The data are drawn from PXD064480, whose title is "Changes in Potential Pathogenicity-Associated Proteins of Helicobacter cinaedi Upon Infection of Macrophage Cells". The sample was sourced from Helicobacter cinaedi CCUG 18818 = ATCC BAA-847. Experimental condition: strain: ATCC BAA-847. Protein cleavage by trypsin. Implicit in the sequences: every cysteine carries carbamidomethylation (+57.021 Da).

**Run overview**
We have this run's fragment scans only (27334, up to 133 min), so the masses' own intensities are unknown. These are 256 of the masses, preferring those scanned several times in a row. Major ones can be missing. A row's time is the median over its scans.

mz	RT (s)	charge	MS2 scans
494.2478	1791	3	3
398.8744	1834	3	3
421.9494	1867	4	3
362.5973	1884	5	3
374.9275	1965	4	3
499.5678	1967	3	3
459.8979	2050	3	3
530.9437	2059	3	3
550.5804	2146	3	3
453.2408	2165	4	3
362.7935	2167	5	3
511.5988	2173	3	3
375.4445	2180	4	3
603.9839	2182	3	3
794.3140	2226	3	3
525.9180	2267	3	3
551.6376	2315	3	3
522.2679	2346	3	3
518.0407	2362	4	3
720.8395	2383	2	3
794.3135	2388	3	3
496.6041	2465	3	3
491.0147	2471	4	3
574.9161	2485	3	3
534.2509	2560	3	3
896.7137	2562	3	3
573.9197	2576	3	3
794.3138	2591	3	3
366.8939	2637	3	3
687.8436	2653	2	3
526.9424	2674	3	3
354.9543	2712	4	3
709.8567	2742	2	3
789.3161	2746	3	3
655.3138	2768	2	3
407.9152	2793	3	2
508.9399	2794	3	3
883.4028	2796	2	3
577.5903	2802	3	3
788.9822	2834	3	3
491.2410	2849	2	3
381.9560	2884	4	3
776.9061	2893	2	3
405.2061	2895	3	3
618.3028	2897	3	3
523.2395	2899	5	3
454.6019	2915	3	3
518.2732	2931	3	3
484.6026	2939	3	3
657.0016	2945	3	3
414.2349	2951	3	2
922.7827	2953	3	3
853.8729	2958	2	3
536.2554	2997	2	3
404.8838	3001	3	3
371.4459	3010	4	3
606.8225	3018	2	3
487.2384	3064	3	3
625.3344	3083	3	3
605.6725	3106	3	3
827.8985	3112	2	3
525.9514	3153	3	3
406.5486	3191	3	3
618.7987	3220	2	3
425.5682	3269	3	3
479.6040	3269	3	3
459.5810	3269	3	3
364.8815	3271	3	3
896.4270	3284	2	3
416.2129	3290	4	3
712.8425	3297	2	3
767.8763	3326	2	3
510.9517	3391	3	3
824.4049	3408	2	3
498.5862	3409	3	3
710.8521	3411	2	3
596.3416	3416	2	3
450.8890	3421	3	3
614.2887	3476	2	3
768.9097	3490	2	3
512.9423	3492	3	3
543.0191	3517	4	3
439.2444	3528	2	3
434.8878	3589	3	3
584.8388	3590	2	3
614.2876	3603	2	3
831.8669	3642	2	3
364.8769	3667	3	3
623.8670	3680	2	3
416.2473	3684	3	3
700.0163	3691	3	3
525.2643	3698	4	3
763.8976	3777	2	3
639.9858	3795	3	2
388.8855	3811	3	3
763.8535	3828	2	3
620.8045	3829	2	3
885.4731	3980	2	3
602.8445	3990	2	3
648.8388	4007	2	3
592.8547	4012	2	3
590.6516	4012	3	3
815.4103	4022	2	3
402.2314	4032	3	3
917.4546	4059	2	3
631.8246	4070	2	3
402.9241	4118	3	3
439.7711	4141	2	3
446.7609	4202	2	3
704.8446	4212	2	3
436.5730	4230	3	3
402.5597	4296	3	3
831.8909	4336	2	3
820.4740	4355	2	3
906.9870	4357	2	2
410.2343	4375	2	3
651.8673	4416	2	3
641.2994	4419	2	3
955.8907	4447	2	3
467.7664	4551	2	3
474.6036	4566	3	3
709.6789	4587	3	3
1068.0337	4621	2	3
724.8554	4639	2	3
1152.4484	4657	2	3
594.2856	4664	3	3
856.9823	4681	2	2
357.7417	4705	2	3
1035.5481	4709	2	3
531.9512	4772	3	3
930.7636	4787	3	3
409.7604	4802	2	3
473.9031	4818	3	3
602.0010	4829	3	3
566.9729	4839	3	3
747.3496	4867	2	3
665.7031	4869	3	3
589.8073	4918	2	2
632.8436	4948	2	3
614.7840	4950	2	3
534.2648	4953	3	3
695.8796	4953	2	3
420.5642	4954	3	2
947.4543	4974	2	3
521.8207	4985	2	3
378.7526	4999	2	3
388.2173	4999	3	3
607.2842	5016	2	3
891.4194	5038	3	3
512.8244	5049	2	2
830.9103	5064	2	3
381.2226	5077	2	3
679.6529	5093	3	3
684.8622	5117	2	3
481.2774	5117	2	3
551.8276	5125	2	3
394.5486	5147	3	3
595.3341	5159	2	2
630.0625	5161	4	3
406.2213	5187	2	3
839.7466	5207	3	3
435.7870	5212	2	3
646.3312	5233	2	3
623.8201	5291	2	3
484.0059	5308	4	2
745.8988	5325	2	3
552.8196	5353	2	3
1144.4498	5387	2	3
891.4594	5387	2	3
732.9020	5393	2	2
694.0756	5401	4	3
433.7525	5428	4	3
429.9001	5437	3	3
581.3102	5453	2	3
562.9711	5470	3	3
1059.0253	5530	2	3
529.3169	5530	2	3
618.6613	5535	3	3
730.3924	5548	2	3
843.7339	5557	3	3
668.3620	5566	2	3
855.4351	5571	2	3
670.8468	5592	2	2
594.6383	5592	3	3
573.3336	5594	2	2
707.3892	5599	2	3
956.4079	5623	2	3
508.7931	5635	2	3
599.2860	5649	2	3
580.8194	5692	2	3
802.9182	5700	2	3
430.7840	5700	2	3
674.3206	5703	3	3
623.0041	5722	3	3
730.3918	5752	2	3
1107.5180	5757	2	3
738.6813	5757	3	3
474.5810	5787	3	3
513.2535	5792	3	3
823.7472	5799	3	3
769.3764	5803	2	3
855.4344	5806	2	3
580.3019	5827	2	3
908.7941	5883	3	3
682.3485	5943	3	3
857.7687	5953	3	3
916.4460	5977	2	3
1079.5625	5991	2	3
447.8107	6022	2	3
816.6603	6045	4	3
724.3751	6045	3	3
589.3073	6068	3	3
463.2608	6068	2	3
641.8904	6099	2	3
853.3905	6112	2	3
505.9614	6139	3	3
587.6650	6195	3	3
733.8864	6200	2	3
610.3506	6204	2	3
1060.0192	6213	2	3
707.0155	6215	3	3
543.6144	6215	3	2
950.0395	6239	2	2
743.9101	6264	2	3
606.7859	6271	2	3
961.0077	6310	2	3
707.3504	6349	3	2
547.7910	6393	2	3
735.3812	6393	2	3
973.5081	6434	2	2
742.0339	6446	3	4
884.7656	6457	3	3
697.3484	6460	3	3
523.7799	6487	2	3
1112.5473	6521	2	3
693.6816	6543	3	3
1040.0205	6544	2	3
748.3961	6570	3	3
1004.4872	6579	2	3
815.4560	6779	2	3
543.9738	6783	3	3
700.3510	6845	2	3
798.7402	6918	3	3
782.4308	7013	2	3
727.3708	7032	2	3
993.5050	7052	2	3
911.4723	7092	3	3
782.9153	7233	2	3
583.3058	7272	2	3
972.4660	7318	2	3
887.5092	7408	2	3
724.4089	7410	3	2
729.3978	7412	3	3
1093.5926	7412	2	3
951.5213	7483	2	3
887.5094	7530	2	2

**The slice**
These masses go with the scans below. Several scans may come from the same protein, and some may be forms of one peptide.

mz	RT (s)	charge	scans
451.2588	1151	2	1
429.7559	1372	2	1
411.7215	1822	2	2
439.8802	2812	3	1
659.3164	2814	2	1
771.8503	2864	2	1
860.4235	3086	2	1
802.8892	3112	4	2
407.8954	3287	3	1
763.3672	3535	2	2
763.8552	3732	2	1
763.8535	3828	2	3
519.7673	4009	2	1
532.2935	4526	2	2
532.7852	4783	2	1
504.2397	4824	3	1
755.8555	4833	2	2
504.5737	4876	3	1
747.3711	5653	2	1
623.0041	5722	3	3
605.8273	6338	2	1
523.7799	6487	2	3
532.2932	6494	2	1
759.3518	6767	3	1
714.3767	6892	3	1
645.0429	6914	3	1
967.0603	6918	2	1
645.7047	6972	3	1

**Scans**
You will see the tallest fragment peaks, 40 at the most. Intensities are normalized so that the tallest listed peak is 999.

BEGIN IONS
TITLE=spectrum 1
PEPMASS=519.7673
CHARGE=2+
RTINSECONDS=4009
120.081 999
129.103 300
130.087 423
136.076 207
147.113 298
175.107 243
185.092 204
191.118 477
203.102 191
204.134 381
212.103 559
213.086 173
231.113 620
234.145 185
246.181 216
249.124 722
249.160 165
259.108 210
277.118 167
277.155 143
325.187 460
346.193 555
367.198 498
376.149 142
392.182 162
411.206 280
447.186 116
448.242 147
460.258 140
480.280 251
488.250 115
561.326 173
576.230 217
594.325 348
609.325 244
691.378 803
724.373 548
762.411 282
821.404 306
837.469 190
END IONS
ID: EFAPNLYGK, probability 0.99
Protein: Cysteine synthase (cysK_2, A0AAI8QFI1)
Annotated peaks: {"imm F": 120.081, "y6": 691.378, "a2": 249.124, "int. PN": 212.103, "y6²⁺": 346.193, "y3": 367.198, "int. PNL": 325.187, "y1-NH3": 130.087, "y2": 204.134, "y5": 594.325, "y1-H2O": 129.103, "y1": 147.113, "y7": 762.411, "y4": 480.280, "b2-H2O": 259.108, "imm Y": 136.076, "b2": 277.118, "int. LY-CO": 249.160, "int. LY": 277.155, "int. PNLY": 488.250}

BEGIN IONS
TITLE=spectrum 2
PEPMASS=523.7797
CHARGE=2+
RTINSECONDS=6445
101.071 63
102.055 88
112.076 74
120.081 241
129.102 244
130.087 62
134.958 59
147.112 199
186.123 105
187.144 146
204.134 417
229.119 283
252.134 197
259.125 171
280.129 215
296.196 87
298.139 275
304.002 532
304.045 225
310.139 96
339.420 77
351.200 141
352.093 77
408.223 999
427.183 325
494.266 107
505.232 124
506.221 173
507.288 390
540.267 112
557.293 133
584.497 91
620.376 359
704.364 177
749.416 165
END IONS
ID: [-17.0265]-QSVELVGFGK, probability 0.99
Protein: DNA-binding protein HU (hup, A0AAI8QHU3)
Annotated peaks: {"y4": 408.223, "y2": 204.134, "y5": 507.288, "y6": 620.376, "b4": 427.183, "int. VE": 229.119, "b3": 298.139, "y1-H2O": 129.102, "imm F": 120.081, "b3-H2O": 280.129, "y1": 147.112, "y7": 749.416, "y3": 351.200, "b5": 540.267, "y2-H2O": 186.123, "imm E": 102.055, "imm Q": 101.071, "y1-NH3": 130.087}

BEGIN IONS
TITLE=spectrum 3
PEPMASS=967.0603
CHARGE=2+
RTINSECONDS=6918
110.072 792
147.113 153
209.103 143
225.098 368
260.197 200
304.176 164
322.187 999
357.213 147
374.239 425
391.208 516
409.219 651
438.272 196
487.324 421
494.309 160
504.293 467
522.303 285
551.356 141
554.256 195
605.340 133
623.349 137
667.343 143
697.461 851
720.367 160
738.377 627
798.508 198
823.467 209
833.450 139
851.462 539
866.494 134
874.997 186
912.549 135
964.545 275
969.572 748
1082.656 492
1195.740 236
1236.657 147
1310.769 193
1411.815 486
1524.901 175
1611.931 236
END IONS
ID: IAHSITDIIGNTPILNLK, probability 0.99
Protein: Cysteine synthase (cysK_2, A0AAI8QFI1)
Annotated peaks: {"b3": 322.187, "y6": 697.461, "imm H": 110.072, "y9": 969.572, "b4": 409.219, "b7": 738.377, "b8": 851.462, "b4-H2O": 391.208, "y10": 1082.656, "y13": 1411.815, "b5-H2O": 504.293, "y3": 374.239, "y4": 487.324, "int. HS": 225.098, "b5": 522.303, "b9": 964.545, "y11": 1195.740, "y15": 1611.931, "a8": 823.467, "y2": 260.197, "y7": 798.508, "int. PILN": 438.272, "y12": 1310.769, "y16²⁺": 874.997, "y14": 1524.901, "b3-H2O": 304.176, "a5": 494.309, "b7-H2O": 720.367, "y1": 147.113, "y3-NH3": 357.213, "b12": 1236.657, "int. AH": 209.103, "int. PILNL": 551.356, "b8-H2O": 833.450, "b6": 623.349, "y8": 912.549, "b6-H2O": 605.340}

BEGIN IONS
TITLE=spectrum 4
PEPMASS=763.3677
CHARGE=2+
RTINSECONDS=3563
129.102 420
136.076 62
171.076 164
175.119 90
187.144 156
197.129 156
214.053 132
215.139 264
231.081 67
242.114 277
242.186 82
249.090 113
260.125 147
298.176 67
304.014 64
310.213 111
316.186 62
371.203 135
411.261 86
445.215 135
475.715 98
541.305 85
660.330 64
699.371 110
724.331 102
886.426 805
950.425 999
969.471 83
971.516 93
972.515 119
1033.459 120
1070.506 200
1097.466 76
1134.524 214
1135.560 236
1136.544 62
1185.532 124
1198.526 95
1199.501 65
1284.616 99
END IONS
ID: ITITM[+15.9949]PESM[+15.9949]SVER, probability 0.99
Protein: Cysteine synthase (cysK_2, A0AAI8QFI1)
Annotated peaks: {"y8": 950.425, "y8-CH4SO": 886.426, "b2": 215.139, "a2": 187.144, "b2-H2O": 197.129, "y9-CH4SO": 1033.459, "b3-H2O": 310.213, "y6": 724.331, "y8²⁺": 475.715, "y10": 1198.526, "y1": 175.119, "b4-H2O": 411.261, "y9": 1097.466, "int. TIT-H2O": 298.176, "y6-CH4SO": 660.330, "int. TIT": 316.186}
Probably mixed in: TSAMYDTTLGIHSK (2+), giving b3 260.125, y3 371.203, y5 541.305, y9 971.516

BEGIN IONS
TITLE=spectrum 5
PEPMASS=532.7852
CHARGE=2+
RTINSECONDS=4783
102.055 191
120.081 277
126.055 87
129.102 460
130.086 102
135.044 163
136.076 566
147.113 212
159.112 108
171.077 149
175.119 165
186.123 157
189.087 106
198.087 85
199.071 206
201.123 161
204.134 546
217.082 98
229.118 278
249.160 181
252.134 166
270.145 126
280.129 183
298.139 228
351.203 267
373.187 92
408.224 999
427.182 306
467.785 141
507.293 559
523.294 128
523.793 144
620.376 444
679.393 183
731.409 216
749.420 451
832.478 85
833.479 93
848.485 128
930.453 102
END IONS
Against scan 2, this peptide measures about 18.01 Da heavier. Shared peaks include scan 2's y1, y2, y3, y4, y5, y6 and y7.
ID: Q[+0.9840]SVELVGFGK, probability 0.99
Protein: DNA-binding protein HU (hup, A0AAI8QHU3)
Annotated peaks: {"y4": 408.224, "y5": 507.293, "y2": 204.134, "y1-H2O": 129.102, "y7": 749.420, "y6": 620.376, "b4-H2O": 427.182, "int. VE": 229.118, "imm F": 120.081, "y3": 351.203, "b3-H2O": 298.139, "y7-H2O": 731.409, "y1": 147.113, "b2-H2O": 199.071, "a1": 102.055, "int. VE-CO": 201.123, "y2-H2O": 186.123, "y8": 848.485, "a2": 189.087, "y1-NH3": 130.086, "b2": 217.082}

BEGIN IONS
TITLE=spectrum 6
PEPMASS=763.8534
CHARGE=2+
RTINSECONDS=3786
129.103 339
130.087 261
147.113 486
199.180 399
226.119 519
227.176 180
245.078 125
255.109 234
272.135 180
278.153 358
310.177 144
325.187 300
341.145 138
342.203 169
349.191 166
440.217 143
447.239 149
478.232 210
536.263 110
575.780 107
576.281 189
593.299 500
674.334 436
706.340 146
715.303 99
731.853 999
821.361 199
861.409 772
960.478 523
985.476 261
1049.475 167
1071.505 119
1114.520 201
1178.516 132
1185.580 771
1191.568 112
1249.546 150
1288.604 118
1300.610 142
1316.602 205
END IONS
ID: DRPAYAM[+15.9949]IDEAMK, probability 0.99
Protein: Cysteine synthase (cysK_2, A0AAI8QFI1)
Annotated peaks: {"p-CH4SO²⁺": 731.853, "y1": 147.113, "y2": 278.153, "y1-H2O": 129.103, "y1-NH3": 130.087, "b9-CH4SO": 985.476, "b2-NH3": 255.109, "y4": 478.232, "b12-CH4SO": 1316.602, "b10-CH4SO": 1114.520, "b7": 821.361, "b2": 272.135, "b9": 1049.475, "y3": 349.191, "b11": 1249.546, "y6": 706.340, "b10": 1178.516, "y11-CH4SO": 1191.568}
Probably mixed in: ILDPQVVGEEHYK (2+), giving b2 227.176, y2 310.177, b3 342.203, y4 576.281, y7 861.409, y8 960.478, y11 1300.610

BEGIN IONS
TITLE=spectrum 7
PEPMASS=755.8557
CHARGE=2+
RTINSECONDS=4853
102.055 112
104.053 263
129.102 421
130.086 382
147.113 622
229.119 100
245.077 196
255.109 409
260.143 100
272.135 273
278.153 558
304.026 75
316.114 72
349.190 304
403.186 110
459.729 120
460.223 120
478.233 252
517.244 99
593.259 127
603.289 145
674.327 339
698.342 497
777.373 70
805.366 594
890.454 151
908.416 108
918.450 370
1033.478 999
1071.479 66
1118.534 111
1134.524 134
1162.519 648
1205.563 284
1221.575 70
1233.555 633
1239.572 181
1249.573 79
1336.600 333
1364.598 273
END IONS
Against scan 6, this peptide measures about 16.00 Da lighter. Recurring here: that scan's b2, y1, y2, y3 and y4. Shifted by that mass: scan 6's b7 to 805.366, b9 to 1033.478, b10 to 1162.519, b11 to 1233.555.
ID: DRPAYAMIDEAMK, probability 0.99
Protein: Cysteine synthase (cysK_2, A0AAI8QFI1)
Annotated peaks: {"b9": 1033.478, "b10": 1162.519, "b11": 1233.555, "y1": 147.113, "b7": 805.366, "y2": 278.153, "y12²⁺": 698.342, "y1-H2O": 129.102, "b2-NH3": 255.109, "y1-NH3": 130.086, "b8": 918.450, "b6": 674.327, "a12": 1336.600, "y3": 349.190, "a11": 1205.563, "b2": 272.135, "b12": 1364.598, "imm M": 104.053, "y4": 478.233, "int. DE": 245.077, "y11": 1239.572, "a8": 890.454, "b5": 603.289, "a10": 1134.524, "y5": 593.259, "b8²⁺": 459.729, "y4-H2O": 460.223, "imm E": 102.055, "b7²⁺": 403.186, "y8": 908.416, "y2-H2O": 260.143, "int. ID": 229.119, "b9²⁺": 517.244, "int. DEA": 316.114, "a7": 777.373, "y11-H2O": 1221.575, "y9": 1071.479}

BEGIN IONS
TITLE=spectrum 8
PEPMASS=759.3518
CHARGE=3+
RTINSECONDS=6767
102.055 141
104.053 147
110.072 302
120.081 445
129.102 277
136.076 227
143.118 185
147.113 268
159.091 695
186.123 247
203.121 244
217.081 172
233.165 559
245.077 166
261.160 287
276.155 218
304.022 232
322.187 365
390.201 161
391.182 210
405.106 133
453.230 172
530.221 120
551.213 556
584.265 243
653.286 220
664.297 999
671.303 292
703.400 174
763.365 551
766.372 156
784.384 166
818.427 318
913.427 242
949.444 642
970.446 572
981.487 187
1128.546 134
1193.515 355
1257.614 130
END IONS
ID: none found

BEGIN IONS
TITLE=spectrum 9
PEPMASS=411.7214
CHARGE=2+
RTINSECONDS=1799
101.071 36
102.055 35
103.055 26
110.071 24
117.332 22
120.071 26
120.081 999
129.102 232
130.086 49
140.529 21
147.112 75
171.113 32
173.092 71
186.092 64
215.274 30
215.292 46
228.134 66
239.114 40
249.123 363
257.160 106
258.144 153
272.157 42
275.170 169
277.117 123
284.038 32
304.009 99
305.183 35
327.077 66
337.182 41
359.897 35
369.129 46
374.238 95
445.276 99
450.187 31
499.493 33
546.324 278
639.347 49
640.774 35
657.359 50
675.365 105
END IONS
ID: FETAVQK, probability 0.99
Protein: DNA-binding protein HU (hup, A0AAI8QHU3)
Annotated peaks: {"imm F": 120.081, "a2": 249.123, "y5": 546.324, "y1-H2O": 129.102, "y2": 275.170, "y2-NH3": 258.144, "b2": 277.117, "y2-H2O": 257.160, "y6": 675.365, "y4": 445.276, "y3": 374.238, "y1": 147.112, "int. TA": 173.092, "int. VQ": 228.134, "y6-H2O": 657.359, "y1-NH3": 130.086, "int. TAV": 272.157, "imm Q": 101.071, "imm E": 102.055, "int. AV": 171.113}

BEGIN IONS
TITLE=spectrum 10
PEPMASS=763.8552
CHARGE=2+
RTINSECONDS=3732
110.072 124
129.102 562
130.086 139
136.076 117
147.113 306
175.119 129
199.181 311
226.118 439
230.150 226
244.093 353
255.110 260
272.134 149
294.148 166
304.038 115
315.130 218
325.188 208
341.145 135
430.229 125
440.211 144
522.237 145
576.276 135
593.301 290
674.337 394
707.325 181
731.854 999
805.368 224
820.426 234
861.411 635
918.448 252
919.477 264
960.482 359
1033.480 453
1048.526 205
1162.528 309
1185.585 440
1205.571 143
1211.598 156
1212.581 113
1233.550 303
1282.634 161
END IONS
Relative to scan 7, this peptide measures about 16.00 Da heavier. Recurring here: scan 7's b2, b6, b7, b8, b9, b10, b11 and y1. Shifted by that mass: scan 7's y2 to 294.148.
ID: DRPAYAMIDEAM[+15.9949]K, probability 0.99
Protein: Cysteine synthase (cysK_2, A0AAI8QFI1)
Annotated peaks: {"p-CH4SO²⁺": 731.854, "y1-H2O": 129.102, "b9": 1033.480, "b6": 674.337, "b10": 1162.528, "y1": 147.113, "b11": 1233.550, "b2-NH3": 255.110, "b8": 918.448, "y2-CH4SO": 230.150, "b7": 805.368, "y2": 294.148, "b2": 272.134, "y1-NH3": 130.086, "y4-CH4SO": 430.229, "imm Y": 136.076}
Probably mixed in: ILDPQVVGEEHYK (2+), giving y4 576.276, y7 861.411, y8 960.482, y10 1185.585

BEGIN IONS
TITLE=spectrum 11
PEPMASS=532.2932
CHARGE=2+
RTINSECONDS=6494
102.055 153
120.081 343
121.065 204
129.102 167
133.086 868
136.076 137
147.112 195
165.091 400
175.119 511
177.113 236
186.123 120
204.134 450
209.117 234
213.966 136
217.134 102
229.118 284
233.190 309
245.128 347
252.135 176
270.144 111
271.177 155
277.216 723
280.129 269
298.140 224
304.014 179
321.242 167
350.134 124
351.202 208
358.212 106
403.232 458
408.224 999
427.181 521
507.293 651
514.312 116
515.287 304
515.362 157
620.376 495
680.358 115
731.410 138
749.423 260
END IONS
Against scan 5, the neutral mass is about 0.98 Da lighter. Shared peaks include scan 5's y1, y2, y3, y4, y5, y6 and y7.
ID: QSVELVGFGK, probability 0.99
Protein: DNA-binding protein HU (hup, A0AAI8QHU3)
Annotated peaks: {"y4": 408.224, "y5": 507.293, "b4-NH3": 427.181, "y6": 620.376, "y2": 204.134, "imm F": 120.081, "y7": 749.423, "b3-NH3": 298.140, "y3": 351.202, "y1": 147.112, "y1-H2O": 129.102, "imm E": 102.055, "y7-H2O": 731.410, "y2-H2O": 186.123}

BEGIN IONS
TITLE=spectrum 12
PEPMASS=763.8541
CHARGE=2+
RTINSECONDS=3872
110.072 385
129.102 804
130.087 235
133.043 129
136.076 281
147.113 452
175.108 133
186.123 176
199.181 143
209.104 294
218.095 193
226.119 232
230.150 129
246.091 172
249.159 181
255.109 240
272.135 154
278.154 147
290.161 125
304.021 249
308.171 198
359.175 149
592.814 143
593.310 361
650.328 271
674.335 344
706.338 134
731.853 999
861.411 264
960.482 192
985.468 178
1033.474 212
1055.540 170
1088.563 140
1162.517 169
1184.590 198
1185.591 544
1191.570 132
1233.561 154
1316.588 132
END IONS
Same precursor as scan 10, but 2 min later. The peaks in common include that scan's b2, b9, b10, b11 and y1.
ID: DRPAYAMIDEAM[+15.9949]K, probability 0.99
Protein: Cysteine synthase (cysK_2, A0AAI8QFI1)
Annotated peaks: {"p-CH4SO²⁺": 731.853, "y1-H2O": 129.102, "y1": 147.113, "y12-CH4SO²⁺": 674.335, "imm Y": 136.076, "b2-NH3": 255.109, "y1-NH3": 130.087, "b9": 1033.474, "b10": 1162.517, "b2": 272.135, "b11": 1233.561, "y12²⁺": 706.338, "b12-CH4SO": 1316.588, "y11-CH4SO": 1191.570, "y2-CH4SO": 230.150}

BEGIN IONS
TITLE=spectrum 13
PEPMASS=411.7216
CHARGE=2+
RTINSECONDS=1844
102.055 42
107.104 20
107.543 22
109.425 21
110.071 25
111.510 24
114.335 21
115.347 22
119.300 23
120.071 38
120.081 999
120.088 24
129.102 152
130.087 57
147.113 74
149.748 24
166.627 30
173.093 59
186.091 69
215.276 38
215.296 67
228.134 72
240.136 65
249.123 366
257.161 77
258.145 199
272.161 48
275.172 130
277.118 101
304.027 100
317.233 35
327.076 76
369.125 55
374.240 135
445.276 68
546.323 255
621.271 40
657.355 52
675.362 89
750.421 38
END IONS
Same precursor as scan 9. Recurring here: that scan's b2, y1, y2, y3, y4, y5 and y6.
ID: FETAVQK, probability 0.99
Protein: DNA-binding protein HU (hup, A0AAI8QHU3)
Annotated peaks: {"imm F": 120.081, "a2": 249.123, "y5": 546.323, "y2-NH3": 258.145, "y1-H2O": 129.102, "y3": 374.240, "y2": 275.172, "b2": 277.118, "y6": 675.362, "y2-H2O": 257.161, "y1": 147.113, "int. VQ": 228.134, "y4": 445.276, "int. TA": 173.093, "y1-NH3": 130.087, "y6-H2O": 657.355, "int. TAV": 272.161, "imm E": 102.055}

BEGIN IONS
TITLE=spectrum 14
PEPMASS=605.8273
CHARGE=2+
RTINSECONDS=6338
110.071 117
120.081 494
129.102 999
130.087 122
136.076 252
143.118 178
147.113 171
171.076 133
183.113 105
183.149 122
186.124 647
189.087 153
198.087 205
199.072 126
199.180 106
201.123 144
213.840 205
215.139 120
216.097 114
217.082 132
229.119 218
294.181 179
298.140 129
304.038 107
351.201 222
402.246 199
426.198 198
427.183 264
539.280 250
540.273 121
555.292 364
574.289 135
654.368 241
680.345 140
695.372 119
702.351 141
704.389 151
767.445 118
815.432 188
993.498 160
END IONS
Against scan 11, this peptide measures about 147.07 Da heavier. Shifted by that mass: that scan's y1 to 294.181 (y2 here), y2 to 351.201 (y3 here), y4 to 555.292 (y5 here), y6 to 767.445 (y7 here).
ID: QSVELVGFGKF, probability 0.99
Protein: DNA-binding protein HU (hup, A0AAI8QHU3)
Annotated peaks: {"imm F": 120.081, "y5": 555.292, "b4-NH3": 427.183, "b5-H2O": 539.280, "y3": 351.201, "b2-H2O": 198.087, "b4-H2O": 426.198, "y2": 294.181, "b3-NH3": 298.140, "b2-NH3": 199.072, "b7-H2O": 695.372, "y7": 767.445, "b2": 216.097}

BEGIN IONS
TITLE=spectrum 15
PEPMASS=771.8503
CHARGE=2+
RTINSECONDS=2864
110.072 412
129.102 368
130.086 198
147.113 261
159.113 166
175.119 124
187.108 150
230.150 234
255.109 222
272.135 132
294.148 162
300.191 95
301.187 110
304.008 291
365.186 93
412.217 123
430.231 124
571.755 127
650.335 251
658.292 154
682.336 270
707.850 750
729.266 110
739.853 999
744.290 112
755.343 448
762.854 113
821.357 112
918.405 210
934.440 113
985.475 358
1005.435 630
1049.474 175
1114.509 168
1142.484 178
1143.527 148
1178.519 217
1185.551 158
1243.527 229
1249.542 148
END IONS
Relative to scan 10, the neutral mass is about 15.99 Da heavier. Shared peaks include scan 10's b2, y1 and y2. Moved by the same mass: scan 10's b7 to 821.357, b8 to 934.440, b9 to 1049.474, b10 to 1178.519, b11 to 1249.542.
ID: DRPAYAM[+15.9949]IDEAM[+15.9949]K, probability 0.99
Protein: Cysteine synthase (cysK_2, A0AAI8QFI1)
Annotated peaks: {"p-CH4SO²⁺": 739.853, "y1-H2O": 129.102, "b9-CH4SO": 985.475, "y1": 147.113, "y2-CH4SO": 230.150, "b2-NH3": 255.109, "b10": 1178.519, "y1-NH3": 130.086, "b9": 1049.474, "b10-CH4SO": 1114.509, "y2": 294.148, "b11-CH4SO": 1185.551, "b11": 1249.542, "b2": 272.135, "y4-CH4SO": 430.231, "p-H2O²⁺": 762.854, "b8": 934.440, "b7": 821.357, "y3-CH4SO": 301.187, "y3": 365.186}
Probably mixed in: SVITHSYPHCWR (2+), giving y1 175.119, b2 187.108, b3 300.191, y5 755.343, y6 918.405, y7 1005.435

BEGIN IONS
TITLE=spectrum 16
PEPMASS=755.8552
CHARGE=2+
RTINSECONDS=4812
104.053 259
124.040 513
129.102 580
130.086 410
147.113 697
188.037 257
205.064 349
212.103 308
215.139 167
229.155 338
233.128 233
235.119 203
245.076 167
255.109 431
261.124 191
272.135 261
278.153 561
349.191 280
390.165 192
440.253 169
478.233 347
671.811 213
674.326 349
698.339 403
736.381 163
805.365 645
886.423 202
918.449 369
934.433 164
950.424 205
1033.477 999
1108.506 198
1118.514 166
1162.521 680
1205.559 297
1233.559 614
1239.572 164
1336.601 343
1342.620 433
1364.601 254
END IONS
The same precursor as scan 7. Recurring here: that scan's b11, b12, y1, y2, y3, y4, y11 and y12²⁺.
ID: DRPAYAMIDEAMK, probability 0.99
Protein: Cysteine synthase (cysK_2, A0AAI8QFI1)
Annotated peaks: {"b9": 1033.477, "y1": 147.113, "b10": 1162.521, "b7": 805.365, "b11": 1233.559, "y1-H2O": 129.102, "y2": 278.153, "b2-NH3": 255.109, "y1-NH3": 130.086, "y12²⁺": 698.339, "b8": 918.449, "b6": 674.326, "y4": 478.233, "a12": 1336.601, "a11": 1205.559, "y3": 349.191, "b2": 272.135, "imm M": 104.053, "b12": 1364.601, "y2-NH3": 261.124, "int. DE": 245.076, "y11": 1239.572}

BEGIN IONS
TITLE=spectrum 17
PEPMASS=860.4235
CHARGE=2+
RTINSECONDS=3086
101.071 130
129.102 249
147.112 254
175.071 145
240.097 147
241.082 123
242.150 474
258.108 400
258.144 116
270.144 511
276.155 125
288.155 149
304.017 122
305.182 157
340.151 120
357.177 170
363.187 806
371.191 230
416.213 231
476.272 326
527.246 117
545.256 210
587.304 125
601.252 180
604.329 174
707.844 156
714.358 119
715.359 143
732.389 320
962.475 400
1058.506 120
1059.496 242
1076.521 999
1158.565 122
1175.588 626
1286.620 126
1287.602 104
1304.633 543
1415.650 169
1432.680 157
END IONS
ID: SSIQEVNTEQQISEK, probability 0.99
Protein: Flagellar hook-basal body complex protein FliE (fliE, A0AAI8MMN5)
Annotated peaks: {"y9": 1076.521, "y3": 363.187, "y10": 1175.588, "y11": 1304.633, "b3-H2O": 270.144, "int. IQ": 242.150, "y8": 962.475, "int. QE": 258.108, "y4": 476.272, "y6": 732.389, "y1": 147.112, "y1-H2O": 129.102, "y9-NH3": 1059.496, "b4": 416.213, "int. IQE": 371.191, "b5": 545.256, "y5": 604.329, "int. QEV": 357.177, "y12": 1432.680, "y12-H2O²⁺": 707.844, "b3": 288.155, "int. QE-H2O": 240.097, "b2": 175.071, "y6-NH3": 715.359, "imm Q": 101.071, "y11-H2O": 1286.620, "y2": 276.155, "y5-NH3": 587.304, "y10-NH3": 1158.565, "y9-H2O": 1058.506, "b5-H2O": 527.246, "y2-H2O": 258.144, "y11-NH3": 1287.602}

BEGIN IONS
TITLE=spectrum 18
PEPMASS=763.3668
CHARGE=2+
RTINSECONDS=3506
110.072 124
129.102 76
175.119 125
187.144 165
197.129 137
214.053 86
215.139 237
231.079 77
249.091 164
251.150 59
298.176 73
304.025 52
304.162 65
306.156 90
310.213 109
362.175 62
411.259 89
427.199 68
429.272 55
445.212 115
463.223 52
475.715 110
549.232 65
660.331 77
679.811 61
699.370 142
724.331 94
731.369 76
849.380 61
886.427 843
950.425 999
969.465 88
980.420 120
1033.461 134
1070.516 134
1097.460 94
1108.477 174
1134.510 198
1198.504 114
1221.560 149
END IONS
Same precursor as scan 4. Recurring here: scan 4's b2, y1, y6, y8, y8²⁺, y9 and y10.
ID: ITITM[+15.9949]PESM[+15.9949]SVER, probability 0.99
Protein: Cysteine synthase (cysK_2, A0AAI8QFI1)
Annotated peaks: {"y8": 950.425, "y8-CH4SO": 886.427, "b2": 215.139, "y10-CH4SO": 1134.510, "a2": 187.144, "int. TM[+15.9949]": 249.091, "b2-H2O": 197.129, "y9-CH4SO": 1033.461, "y1": 175.119, "y10": 1198.504, "y8²⁺": 475.715, "b3-H2O": 310.213, "y9": 1097.460, "y6": 724.331, "b4-H2O": 411.259, "int. TM[+15.9949]-H2O": 231.079, "y6-CH4SO": 660.331, "p-CH4SO²⁺": 731.369, "y2": 304.162, "y9²⁺": 549.232, "int. ITM[+15.9949]": 362.175, "b4": 429.272, "int. TITM[+15.9949]": 463.223}

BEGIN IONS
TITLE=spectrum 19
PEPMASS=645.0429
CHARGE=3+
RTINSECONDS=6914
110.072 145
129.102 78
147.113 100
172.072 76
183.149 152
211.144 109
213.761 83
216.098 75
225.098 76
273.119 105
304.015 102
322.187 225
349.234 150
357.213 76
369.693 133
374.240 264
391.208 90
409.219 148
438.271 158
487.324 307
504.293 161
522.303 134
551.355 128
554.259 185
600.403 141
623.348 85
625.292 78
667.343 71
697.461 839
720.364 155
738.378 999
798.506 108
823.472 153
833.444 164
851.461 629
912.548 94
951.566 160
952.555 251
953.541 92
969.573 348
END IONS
Same neutral mass as scan 3, at another charge and at about the same time. Recurring here: scan 3's b8, y1, y3, y4, y6, y7, y8 and y9.
ID: IAHSITDIIGNTPILNLK, probability 0.99
Protein: Cysteine synthase (cysK_2, A0AAI8QFI1)
Annotated peaks: {"b7": 738.378, "y6": 697.461, "b8": 851.461, "y9": 969.573, "y4": 487.324, "y3": 374.240, "b3": 322.187, "b8-H2O": 833.444, "b5-H2O": 504.293, "y9-H2O": 951.566, "int. PILN": 438.271, "b7-H2O": 720.364, "a8": 823.472, "int. PI-CO": 183.149, "y6²⁺": 349.234, "b4": 409.219, "imm H": 110.072, "y5": 600.403, "b5": 522.303, "b7²⁺": 369.693, "int. PILNL": 551.355, "int. PI": 211.144, "y7": 798.506, "int. GNT": 273.119, "y1": 147.113, "y8": 912.548, "b4-H2O": 391.208, "b6": 623.348, "y1-H2O": 129.102, "y3-NH3": 357.213, "int. GN": 172.072, "int. HS": 225.098, "int. NT": 216.098}

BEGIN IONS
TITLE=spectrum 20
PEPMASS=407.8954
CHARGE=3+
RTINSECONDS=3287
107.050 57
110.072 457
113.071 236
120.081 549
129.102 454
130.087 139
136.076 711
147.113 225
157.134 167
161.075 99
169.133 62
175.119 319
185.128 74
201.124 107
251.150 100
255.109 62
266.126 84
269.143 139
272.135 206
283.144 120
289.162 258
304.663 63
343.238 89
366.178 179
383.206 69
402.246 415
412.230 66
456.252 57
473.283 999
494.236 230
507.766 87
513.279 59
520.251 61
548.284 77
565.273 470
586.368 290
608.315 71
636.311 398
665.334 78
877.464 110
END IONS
ID: DLHQAAIAINR, probability 0.99
Protein: Flagellar hook-basal body complex protein FliE (fliE, A0AAI8MMN5)
Annotated peaks: {"y4": 473.283, "b5": 565.273, "imm H": 110.072, "y3": 402.246, "b6": 636.311, "y1": 175.119, "y5": 586.368, "y2": 289.162, "b4": 494.236, "y2-NH3": 272.135, "b3": 366.178, "int. AI-CO": 157.134, "b5²⁺": 283.144, "a2": 201.124, "int. LH": 251.150, "int. HQ": 266.126, "int. AI": 185.128, "a6": 608.315, "y4-NH3": 456.252}

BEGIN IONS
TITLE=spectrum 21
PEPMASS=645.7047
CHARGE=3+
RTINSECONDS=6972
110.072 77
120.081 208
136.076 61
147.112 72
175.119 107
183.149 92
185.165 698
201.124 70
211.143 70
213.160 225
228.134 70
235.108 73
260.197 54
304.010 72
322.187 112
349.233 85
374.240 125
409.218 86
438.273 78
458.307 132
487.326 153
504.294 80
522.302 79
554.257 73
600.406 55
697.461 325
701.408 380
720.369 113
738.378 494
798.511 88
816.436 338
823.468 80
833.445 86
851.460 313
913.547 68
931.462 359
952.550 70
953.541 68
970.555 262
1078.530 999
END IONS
ID: IAHSITDIIGN[+0.9840]TPILNLK via the M+1 peak, probability 0.90
Protein: Cysteine synthase (cysK_2, A0AAI8QFI1)
Annotated peaks: {"b7": 738.378, "y6": 697.461, "b8": 851.460, "y9": 970.555, "y4": 487.326, "y3": 374.240, "b7-H2O": 720.369, "b3": 322.187, "int. PI-CO": 183.149, "y7": 798.511, "b8-H2O": 833.445, "b4": 409.218, "y6²⁺": 349.233, "b5-H2O": 504.294, "a8": 823.468, "b5": 522.302, "int. PILN": 438.273, "imm H": 110.072, "y1": 147.112, "int. LN": 228.134, "y9-H2O": 952.550, "int. SI": 201.124, "int. PI": 211.143, "y5": 600.406, "y2": 260.197}

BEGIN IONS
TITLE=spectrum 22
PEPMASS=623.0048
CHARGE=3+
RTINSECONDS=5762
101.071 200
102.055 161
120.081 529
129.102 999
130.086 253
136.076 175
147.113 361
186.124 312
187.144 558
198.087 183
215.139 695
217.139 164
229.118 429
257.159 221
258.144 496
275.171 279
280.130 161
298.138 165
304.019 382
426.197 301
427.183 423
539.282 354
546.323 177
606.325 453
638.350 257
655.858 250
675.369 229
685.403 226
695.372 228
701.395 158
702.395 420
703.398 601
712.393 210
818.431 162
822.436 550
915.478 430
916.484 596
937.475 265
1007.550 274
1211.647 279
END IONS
Compared with scan 11, this peptide measures about 803.42 Da heavier. Recurring here: that scan's y1. Shifted by that mass: that scan's y2 to 1007.550 (y9 here), y4 to 1211.647 (y11 here).
ID: QSVELVGFGKFETAVQK, probability 0.99
Protein: DNA-binding protein HU (hup, A0AAI8QHU3)
Annotated peaks: {"y1-H2O": 129.102, "y13-H2O²⁺": 703.398, "y7": 822.436, "imm F": 120.081, "y2-NH3": 258.144, "y11²⁺": 606.325, "int. VE": 229.118, "b4-NH3": 427.183, "y1": 147.113, "b5-H2O": 539.282, "int. GK": 186.124, "b4-H2O": 426.197, "y2": 275.171, "y11": 1211.647, "y9": 1007.550, "b6-H2O": 638.350, "y1-NH3": 130.086, "y12²⁺": 655.858, "y6": 675.369, "b7-H2O": 695.372, "y2-H2O": 257.159, "y13²⁺": 712.393, "a1": 101.071, "b2-H2O": 198.087, "y5": 546.323, "b3-NH3": 298.138, "imm E": 102.055}

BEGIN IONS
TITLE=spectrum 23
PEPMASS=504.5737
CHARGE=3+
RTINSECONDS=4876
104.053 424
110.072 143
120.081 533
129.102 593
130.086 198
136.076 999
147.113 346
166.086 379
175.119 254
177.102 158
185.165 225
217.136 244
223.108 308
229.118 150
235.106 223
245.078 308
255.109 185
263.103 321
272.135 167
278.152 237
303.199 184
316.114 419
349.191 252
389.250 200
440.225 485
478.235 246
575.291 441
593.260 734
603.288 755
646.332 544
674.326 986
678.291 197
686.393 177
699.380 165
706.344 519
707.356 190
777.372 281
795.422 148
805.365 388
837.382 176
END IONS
ID: DRPAYAMIDEAMK via the M+1 peak, probability 0.99
Protein: Cysteine synthase (cysK_2, A0AAI8QFI1)
Annotated peaks: {"imm Y": 136.076, "b6": 674.326, "b5": 603.288, "y5": 593.260, "y1-H2O": 129.102, "a6": 646.332, "y6": 706.344, "b4": 440.225, "a5": 575.291, "imm M": 104.053, "int. DEA": 316.114, "b7": 805.365, "y1": 147.113, "int. DE": 245.078, "a7": 777.372, "y3": 349.191, "y4": 478.235, "y2": 278.152, "int. AY": 235.106, "y1-NH3": 130.086, "b2-NH3": 255.109, "y7": 837.382, "b2": 272.135, "int. ID": 229.118}

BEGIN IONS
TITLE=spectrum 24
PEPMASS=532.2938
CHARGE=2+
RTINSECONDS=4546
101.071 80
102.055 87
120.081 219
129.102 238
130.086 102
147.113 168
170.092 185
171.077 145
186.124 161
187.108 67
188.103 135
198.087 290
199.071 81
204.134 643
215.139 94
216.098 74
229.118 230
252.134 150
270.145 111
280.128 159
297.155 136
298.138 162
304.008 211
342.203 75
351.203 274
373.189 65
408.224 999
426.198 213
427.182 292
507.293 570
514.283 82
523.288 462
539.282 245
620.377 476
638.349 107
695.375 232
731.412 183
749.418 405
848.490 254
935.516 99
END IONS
Same precursor as scan 11, but 32 min earlier. Recurring here: scan 11's y1, y2, y3, y4, y5, y6 and y7.
ID: QSVELVGFGK, probability 0.99
Protein: DNA-binding protein HU (hup, A0AAI8QHU3)
Annotated peaks: {"y4": 408.224, "y2": 204.134, "y5": 507.293, "y6": 620.377, "p-H2O²⁺": 523.288, "y7": 749.418, "b4-NH3": 427.182, "b2-H2O": 198.087, "y3": 351.203, "y8": 848.490, "b5-H2O": 539.282, "y1-H2O": 129.102, "b7-H2O": 695.375, "int. VE": 229.118, "imm F": 120.081, "b4-H2O": 426.198, "y7-H2O": 731.412, "y1": 147.113, "b3-NH3": 298.138, "y2-H2O": 186.124, "b3-H2O": 297.155, "a2": 188.103, "b6-H2O": 638.349, "y1-NH3": 130.086, "y9": 935.516, "imm E": 102.055, "b2-NH3": 199.071, "a1": 101.071, "int. VEL": 342.203, "b2": 216.098, "y2-NH3": 187.108}

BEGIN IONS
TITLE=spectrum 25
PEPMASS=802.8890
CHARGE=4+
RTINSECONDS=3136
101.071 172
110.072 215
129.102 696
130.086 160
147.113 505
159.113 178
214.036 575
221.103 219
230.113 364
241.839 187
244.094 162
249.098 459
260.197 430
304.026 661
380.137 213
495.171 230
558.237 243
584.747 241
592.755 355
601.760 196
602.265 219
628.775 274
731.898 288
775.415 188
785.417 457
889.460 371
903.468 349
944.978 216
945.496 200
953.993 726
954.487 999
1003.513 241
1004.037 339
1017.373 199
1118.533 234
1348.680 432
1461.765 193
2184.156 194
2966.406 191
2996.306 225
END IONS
ID: no reliable match

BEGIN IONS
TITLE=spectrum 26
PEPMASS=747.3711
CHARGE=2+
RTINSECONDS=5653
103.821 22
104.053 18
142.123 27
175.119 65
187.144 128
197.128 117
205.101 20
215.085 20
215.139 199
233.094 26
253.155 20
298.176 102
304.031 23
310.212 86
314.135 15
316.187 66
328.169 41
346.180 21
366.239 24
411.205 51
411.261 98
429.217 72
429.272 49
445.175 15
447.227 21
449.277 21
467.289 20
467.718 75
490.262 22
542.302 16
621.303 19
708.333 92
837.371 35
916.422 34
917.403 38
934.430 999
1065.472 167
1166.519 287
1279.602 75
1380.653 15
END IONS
Relative to scan 18, the neutral mass is about 31.99 Da lighter. Shared peaks include that scan's b2, b4 and y1. Shifted by that mass: that scan's y9 to 1065.472, y10 to 1166.519.
ID: ITITMPESMSVER, probability 0.99
Protein: Cysteine synthase (cysK_2, A0AAI8QFI1)
Annotated peaks: {"y8": 934.430, "y10": 1166.519, "b2": 215.139, "y9": 1065.472, "a2": 187.144, "b2-H2O": 197.128, "int. TIT-H2O": 298.176, "b4-H2O": 411.261, "y6": 708.333, "b3-H2O": 310.212, "y8²⁺": 467.718, "y11": 1279.602, "int. TIT": 316.187, "y1": 175.119, "b4": 429.272, "int. ITM-H2O": 328.169, "y8-NH3": 917.403, "y7": 837.371, "y8-H2O": 916.422, "int. TM": 233.094, "y4": 490.262, "int. ITM": 346.180, "int. TITM": 447.227, "int. TM-CO": 205.101, "int. TM-H2O": 215.085, "y5": 621.303, "imm M": 104.053, "b5-H2O": 542.302, "int. PES": 314.135, "int. MPES": 445.175, "y12": 1380.653}

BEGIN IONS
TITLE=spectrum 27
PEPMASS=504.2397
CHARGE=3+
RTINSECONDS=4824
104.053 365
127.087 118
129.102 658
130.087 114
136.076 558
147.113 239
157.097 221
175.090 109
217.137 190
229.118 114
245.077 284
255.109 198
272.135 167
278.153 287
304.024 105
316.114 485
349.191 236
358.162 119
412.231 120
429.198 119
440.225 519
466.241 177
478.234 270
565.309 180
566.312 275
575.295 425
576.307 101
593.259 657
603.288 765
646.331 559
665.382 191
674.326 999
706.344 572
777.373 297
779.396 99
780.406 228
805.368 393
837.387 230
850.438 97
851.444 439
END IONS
Same neutral mass as scan 7, at another charge and at about the same time. Recurring here: that scan's b5, b6, b7, y1, y2, y3, y4 and y5.
ID: DRPAYAMIDEAMK, probability 0.99
Protein: Cysteine synthase (cysK_2, A0AAI8QFI1)
Annotated peaks: {"b6": 674.326, "b5": 603.288, "y1-H2O": 129.102, "y5": 593.259, "y6": 706.344, "a6": 646.331, "imm Y": 136.076, "b4": 440.225, "int. DEA": 316.114, "a5": 575.295, "b7": 805.368, "imm M": 104.053, "a7": 777.373, "y2": 278.153, "int. DE": 245.077, "y4": 478.234, "y1": 147.113, "y3": 349.191, "y7": 837.387, "b2-NH3": 255.109, "b2": 272.135, "a4": 412.231, "int. IDEA": 429.198, "int. IDE": 358.162, "int. ID": 229.118, "y1-NH3": 130.087}

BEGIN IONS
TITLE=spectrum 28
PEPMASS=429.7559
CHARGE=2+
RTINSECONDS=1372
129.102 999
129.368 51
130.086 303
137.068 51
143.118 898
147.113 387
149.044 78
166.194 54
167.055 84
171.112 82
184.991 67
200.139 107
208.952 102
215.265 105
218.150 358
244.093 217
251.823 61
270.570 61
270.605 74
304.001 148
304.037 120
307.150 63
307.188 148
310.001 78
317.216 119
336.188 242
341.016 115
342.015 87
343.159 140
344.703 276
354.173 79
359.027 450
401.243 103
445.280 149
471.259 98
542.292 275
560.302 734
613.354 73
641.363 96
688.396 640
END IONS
ID: GLKDQVAK, probability 0.99
Protein: DNA-binding protein HU (hup, A0AAI8QHU3)
Annotated peaks: {"y1-H2O": 129.102, "a2": 143.118, "y5": 560.302, "y6": 688.396, "y1": 147.113, "y2": 218.150, "y1-NH3": 130.086, "y6²⁺": 344.703, "b5": 542.292, "y6-NH3²⁺": 336.188, "int. DQ": 244.093, "y4": 445.280, "int. DQV": 343.159, "y3": 317.216, "y2-H2O": 200.139, "y7²⁺": 401.243, "b6": 641.363, "b2": 171.112}

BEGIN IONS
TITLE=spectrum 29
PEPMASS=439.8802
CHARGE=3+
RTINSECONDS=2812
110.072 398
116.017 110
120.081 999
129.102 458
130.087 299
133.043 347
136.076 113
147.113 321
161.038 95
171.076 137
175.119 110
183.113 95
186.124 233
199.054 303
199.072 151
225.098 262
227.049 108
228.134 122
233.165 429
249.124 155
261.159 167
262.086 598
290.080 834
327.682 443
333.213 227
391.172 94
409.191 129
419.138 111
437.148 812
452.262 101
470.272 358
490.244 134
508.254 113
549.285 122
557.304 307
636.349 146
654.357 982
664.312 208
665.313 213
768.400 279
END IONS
ID: CEFLNPSHSVK, probability 0.99
Protein: Cysteine synthase (cysK_2, A0AAI8QFI1)
Annotated peaks: {"imm F": 120.081, "y6": 654.357, "b2": 290.080, "b3": 437.148, "a2": 262.086, "y1-H2O": 129.102, "y6²⁺": 327.682, "int. FL-CO": 233.165, "imm H": 110.072, "y4": 470.272, "a1": 133.043, "y1": 147.113, "y5": 557.304, "y1-NH3": 130.087, "y7": 768.400, "int. SH": 225.098, "y3": 333.213, "int. FL": 261.159, "y6-H2O": 636.349, "int. LN": 228.134, "int. PSHSV": 508.254, "b3-H2O": 419.138, "y4-H2O": 452.262}

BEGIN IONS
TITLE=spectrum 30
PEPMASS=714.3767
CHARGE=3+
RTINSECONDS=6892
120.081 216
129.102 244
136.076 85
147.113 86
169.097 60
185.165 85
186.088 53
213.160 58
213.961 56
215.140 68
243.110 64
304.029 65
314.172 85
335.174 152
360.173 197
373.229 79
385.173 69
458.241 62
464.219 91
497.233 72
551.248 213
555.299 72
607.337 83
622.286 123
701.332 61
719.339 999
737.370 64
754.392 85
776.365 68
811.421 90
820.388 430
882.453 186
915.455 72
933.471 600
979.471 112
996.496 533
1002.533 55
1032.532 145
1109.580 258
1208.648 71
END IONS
ID: KMISFFGANLVLTPASEGMK, probability 0.99
Protein: Cysteine synthase (cysK_2, A0AAI8QFI1)
Annotated peaks: {"y7": 719.339, "y9": 933.471, "b9": 996.496, "y8": 820.388, "b10": 1109.580, "y1-H2O": 129.102, "imm F": 120.081, "y5": 551.248, "y7²⁺": 360.173, "b8": 882.453, "y3": 335.174, "y10": 1032.532, "y6": 622.286, "b9-NH3": 979.471, "y4": 464.219, "b7": 811.421, "y1": 147.113, "b6": 754.392, "int. LV-CO": 185.165, "b3": 373.229, "y9-H2O": 915.455, "b10²⁺": 555.299, "b11": 1208.648, "int. PASE": 385.173, "int. LT": 215.140, "b6-NH3": 737.370, "int. GAN": 243.110, "y7-H2O": 701.332, "int. PA": 169.097, "int. LV": 213.160, "int. AN": 186.088}

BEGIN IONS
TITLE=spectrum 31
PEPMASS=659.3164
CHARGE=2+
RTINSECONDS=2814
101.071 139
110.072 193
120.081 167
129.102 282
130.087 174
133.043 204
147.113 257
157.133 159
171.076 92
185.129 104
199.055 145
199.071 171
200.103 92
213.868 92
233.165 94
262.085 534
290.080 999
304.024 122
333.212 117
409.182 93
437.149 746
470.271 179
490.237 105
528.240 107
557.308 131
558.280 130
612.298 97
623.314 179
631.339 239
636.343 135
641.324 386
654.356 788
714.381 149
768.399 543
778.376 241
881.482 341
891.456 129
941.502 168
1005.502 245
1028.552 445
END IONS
Same neutral mass as scan 29, in a different charge state and at about the same time. Recurring here: scan 29's b2, b3, y1, y3, y4, y5, y6 and y7.
ID: CEFLNPSHSVK, probability 0.99
Protein: Cysteine synthase (cysK_2, A0AAI8QFI1)
Annotated peaks: {"b2": 290.080, "y6": 654.356, "b3": 437.149, "y7": 768.399, "a2": 262.085, "y9": 1028.552, "y8": 881.482, "y1-H2O": 129.102, "y1": 147.113, "a1": 133.043, "imm H": 110.072, "y4": 470.271, "y1-NH3": 130.087, "imm F": 120.081, "y6-H2O": 636.343, "y5": 557.308, "y3": 333.212, "int. PSHS": 409.182}
Probably mixed in: IAQNLM[+15.9949]QENLK (2+), giving b2 185.129, y5 631.339, y6 778.376, y7 891.456, y8 1005.502

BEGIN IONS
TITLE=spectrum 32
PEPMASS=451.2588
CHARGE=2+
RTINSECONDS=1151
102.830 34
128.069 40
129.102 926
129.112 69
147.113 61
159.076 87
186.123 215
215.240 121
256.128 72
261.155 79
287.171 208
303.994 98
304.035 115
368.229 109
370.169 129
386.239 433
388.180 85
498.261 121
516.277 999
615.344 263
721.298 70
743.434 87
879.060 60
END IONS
ID: TGKVPGTNK, probability 0.99
Protein: DNA-binding protein HU (hup, A0AAI8QHU3)
Annotated peaks: {"y5": 516.277, "y1-H2O": 129.102, "b4": 386.239, "y6": 615.344, "int. GK": 186.123, "b3": 287.171, "int. PGTN": 370.169, "y5-H2O": 498.261, "b4-H2O": 368.229, "y7": 743.434, "b2": 159.076, "y2": 261.155, "int. PGT": 256.128, "y1": 147.113}

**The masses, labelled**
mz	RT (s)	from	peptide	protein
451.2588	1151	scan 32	TGKVPGTNK	hup
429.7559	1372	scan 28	GLKDQVAK	hup
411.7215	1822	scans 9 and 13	FETAVQK	hup
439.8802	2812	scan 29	CEFLNPSHSVK	Cysteine synthase (A0AAI8QFI1)
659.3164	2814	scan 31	CEFLNPSHSVK	Cysteine synthase (A0AAI8QFI1)
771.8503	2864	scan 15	DRPAYAM[+15.9949]IDEAM[+15.9949]K	Cysteine synthase (A0AAI8QFI1)
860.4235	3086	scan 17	SSIQEVNTEQQISEK	fliE
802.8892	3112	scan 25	unknown	-
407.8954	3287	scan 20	DLHQAAIAINR	fliE
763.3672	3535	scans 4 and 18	ITITM[+15.9949]PESM[+15.9949]SVER	Cysteine synthase (A0AAI8QFI1)
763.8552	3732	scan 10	DRPAYAMIDEAM[+15.9949]K	Cysteine synthase (A0AAI8QFI1)
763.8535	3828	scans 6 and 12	DRPAYAM[+15.9949]IDEAMK	Cysteine synthase (A0AAI8QFI1)
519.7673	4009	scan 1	EFAPNLYGK	Cysteine synthase (A0AAI8QFI1)
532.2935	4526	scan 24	QSVELVGFGK	hup
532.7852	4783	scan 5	Q[+0.9840]SVELVGFGK	hup
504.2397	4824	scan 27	DRPAYAMIDEAMK	Cysteine synthase (A0AAI8QFI1)
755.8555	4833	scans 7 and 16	DRPAYAMIDEAMK	Cysteine synthase (A0AAI8QFI1)
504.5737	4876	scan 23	DRPAYAMIDEAMK via the M+1 peak	Cysteine synthase (A0AAI8QFI1)
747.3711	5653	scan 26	ITITMPESMSVER	Cysteine synthase (A0AAI8QFI1)
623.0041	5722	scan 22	QSVELVGFGKFETAVQK	hup
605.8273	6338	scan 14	QSVELVGFGKF	hup
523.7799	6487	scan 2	[-17.0265]-QSVELVGFGK	hup
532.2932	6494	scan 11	QSVELVGFGK	hup
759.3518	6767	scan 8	unknown	-
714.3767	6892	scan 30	KMISFFGANLVLTPASEGMK	Cysteine synthase (A0AAI8QFI1)
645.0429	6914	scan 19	IAHSITDIIGNTPILNLK	Cysteine synthase (A0AAI8QFI1)
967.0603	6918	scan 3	IAHSITDIIGNTPILNLK	Cysteine synthase (A0AAI8QFI1)
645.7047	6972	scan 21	IAHSITDIIGN[+0.9840]TPILNLK via the M+1 peak	Cysteine synthase (A0AAI8QFI1)

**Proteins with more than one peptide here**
- Scans 1, 3, 4, 6, 7, 10, 12, 15, 16, 18, 19, 21, 23, 26, 27, 29, 30 and 31: 6 peptides of Cysteine synthase (cysK_2, A0AAI8QFI1). These scans cover residues 3-53, 86-98 and 100-119 of its 301 residues.
- Scans 2, 5, 9, 11, 13, 14, 22, 24, 28 and 32: 6 peptides of DNA-binding protein HU (hup, A0AAI8QHU3). These scans cover residues 41-57, 60-68 and 85-92 of its 95 residues.
- Scans 17 and 20: 2 peptides of Flagellar hook-basal body complex protein FliE (fliE, A0AAI8MMN5). These scans cover residues 38-52 and 64-74 of its 101 residues.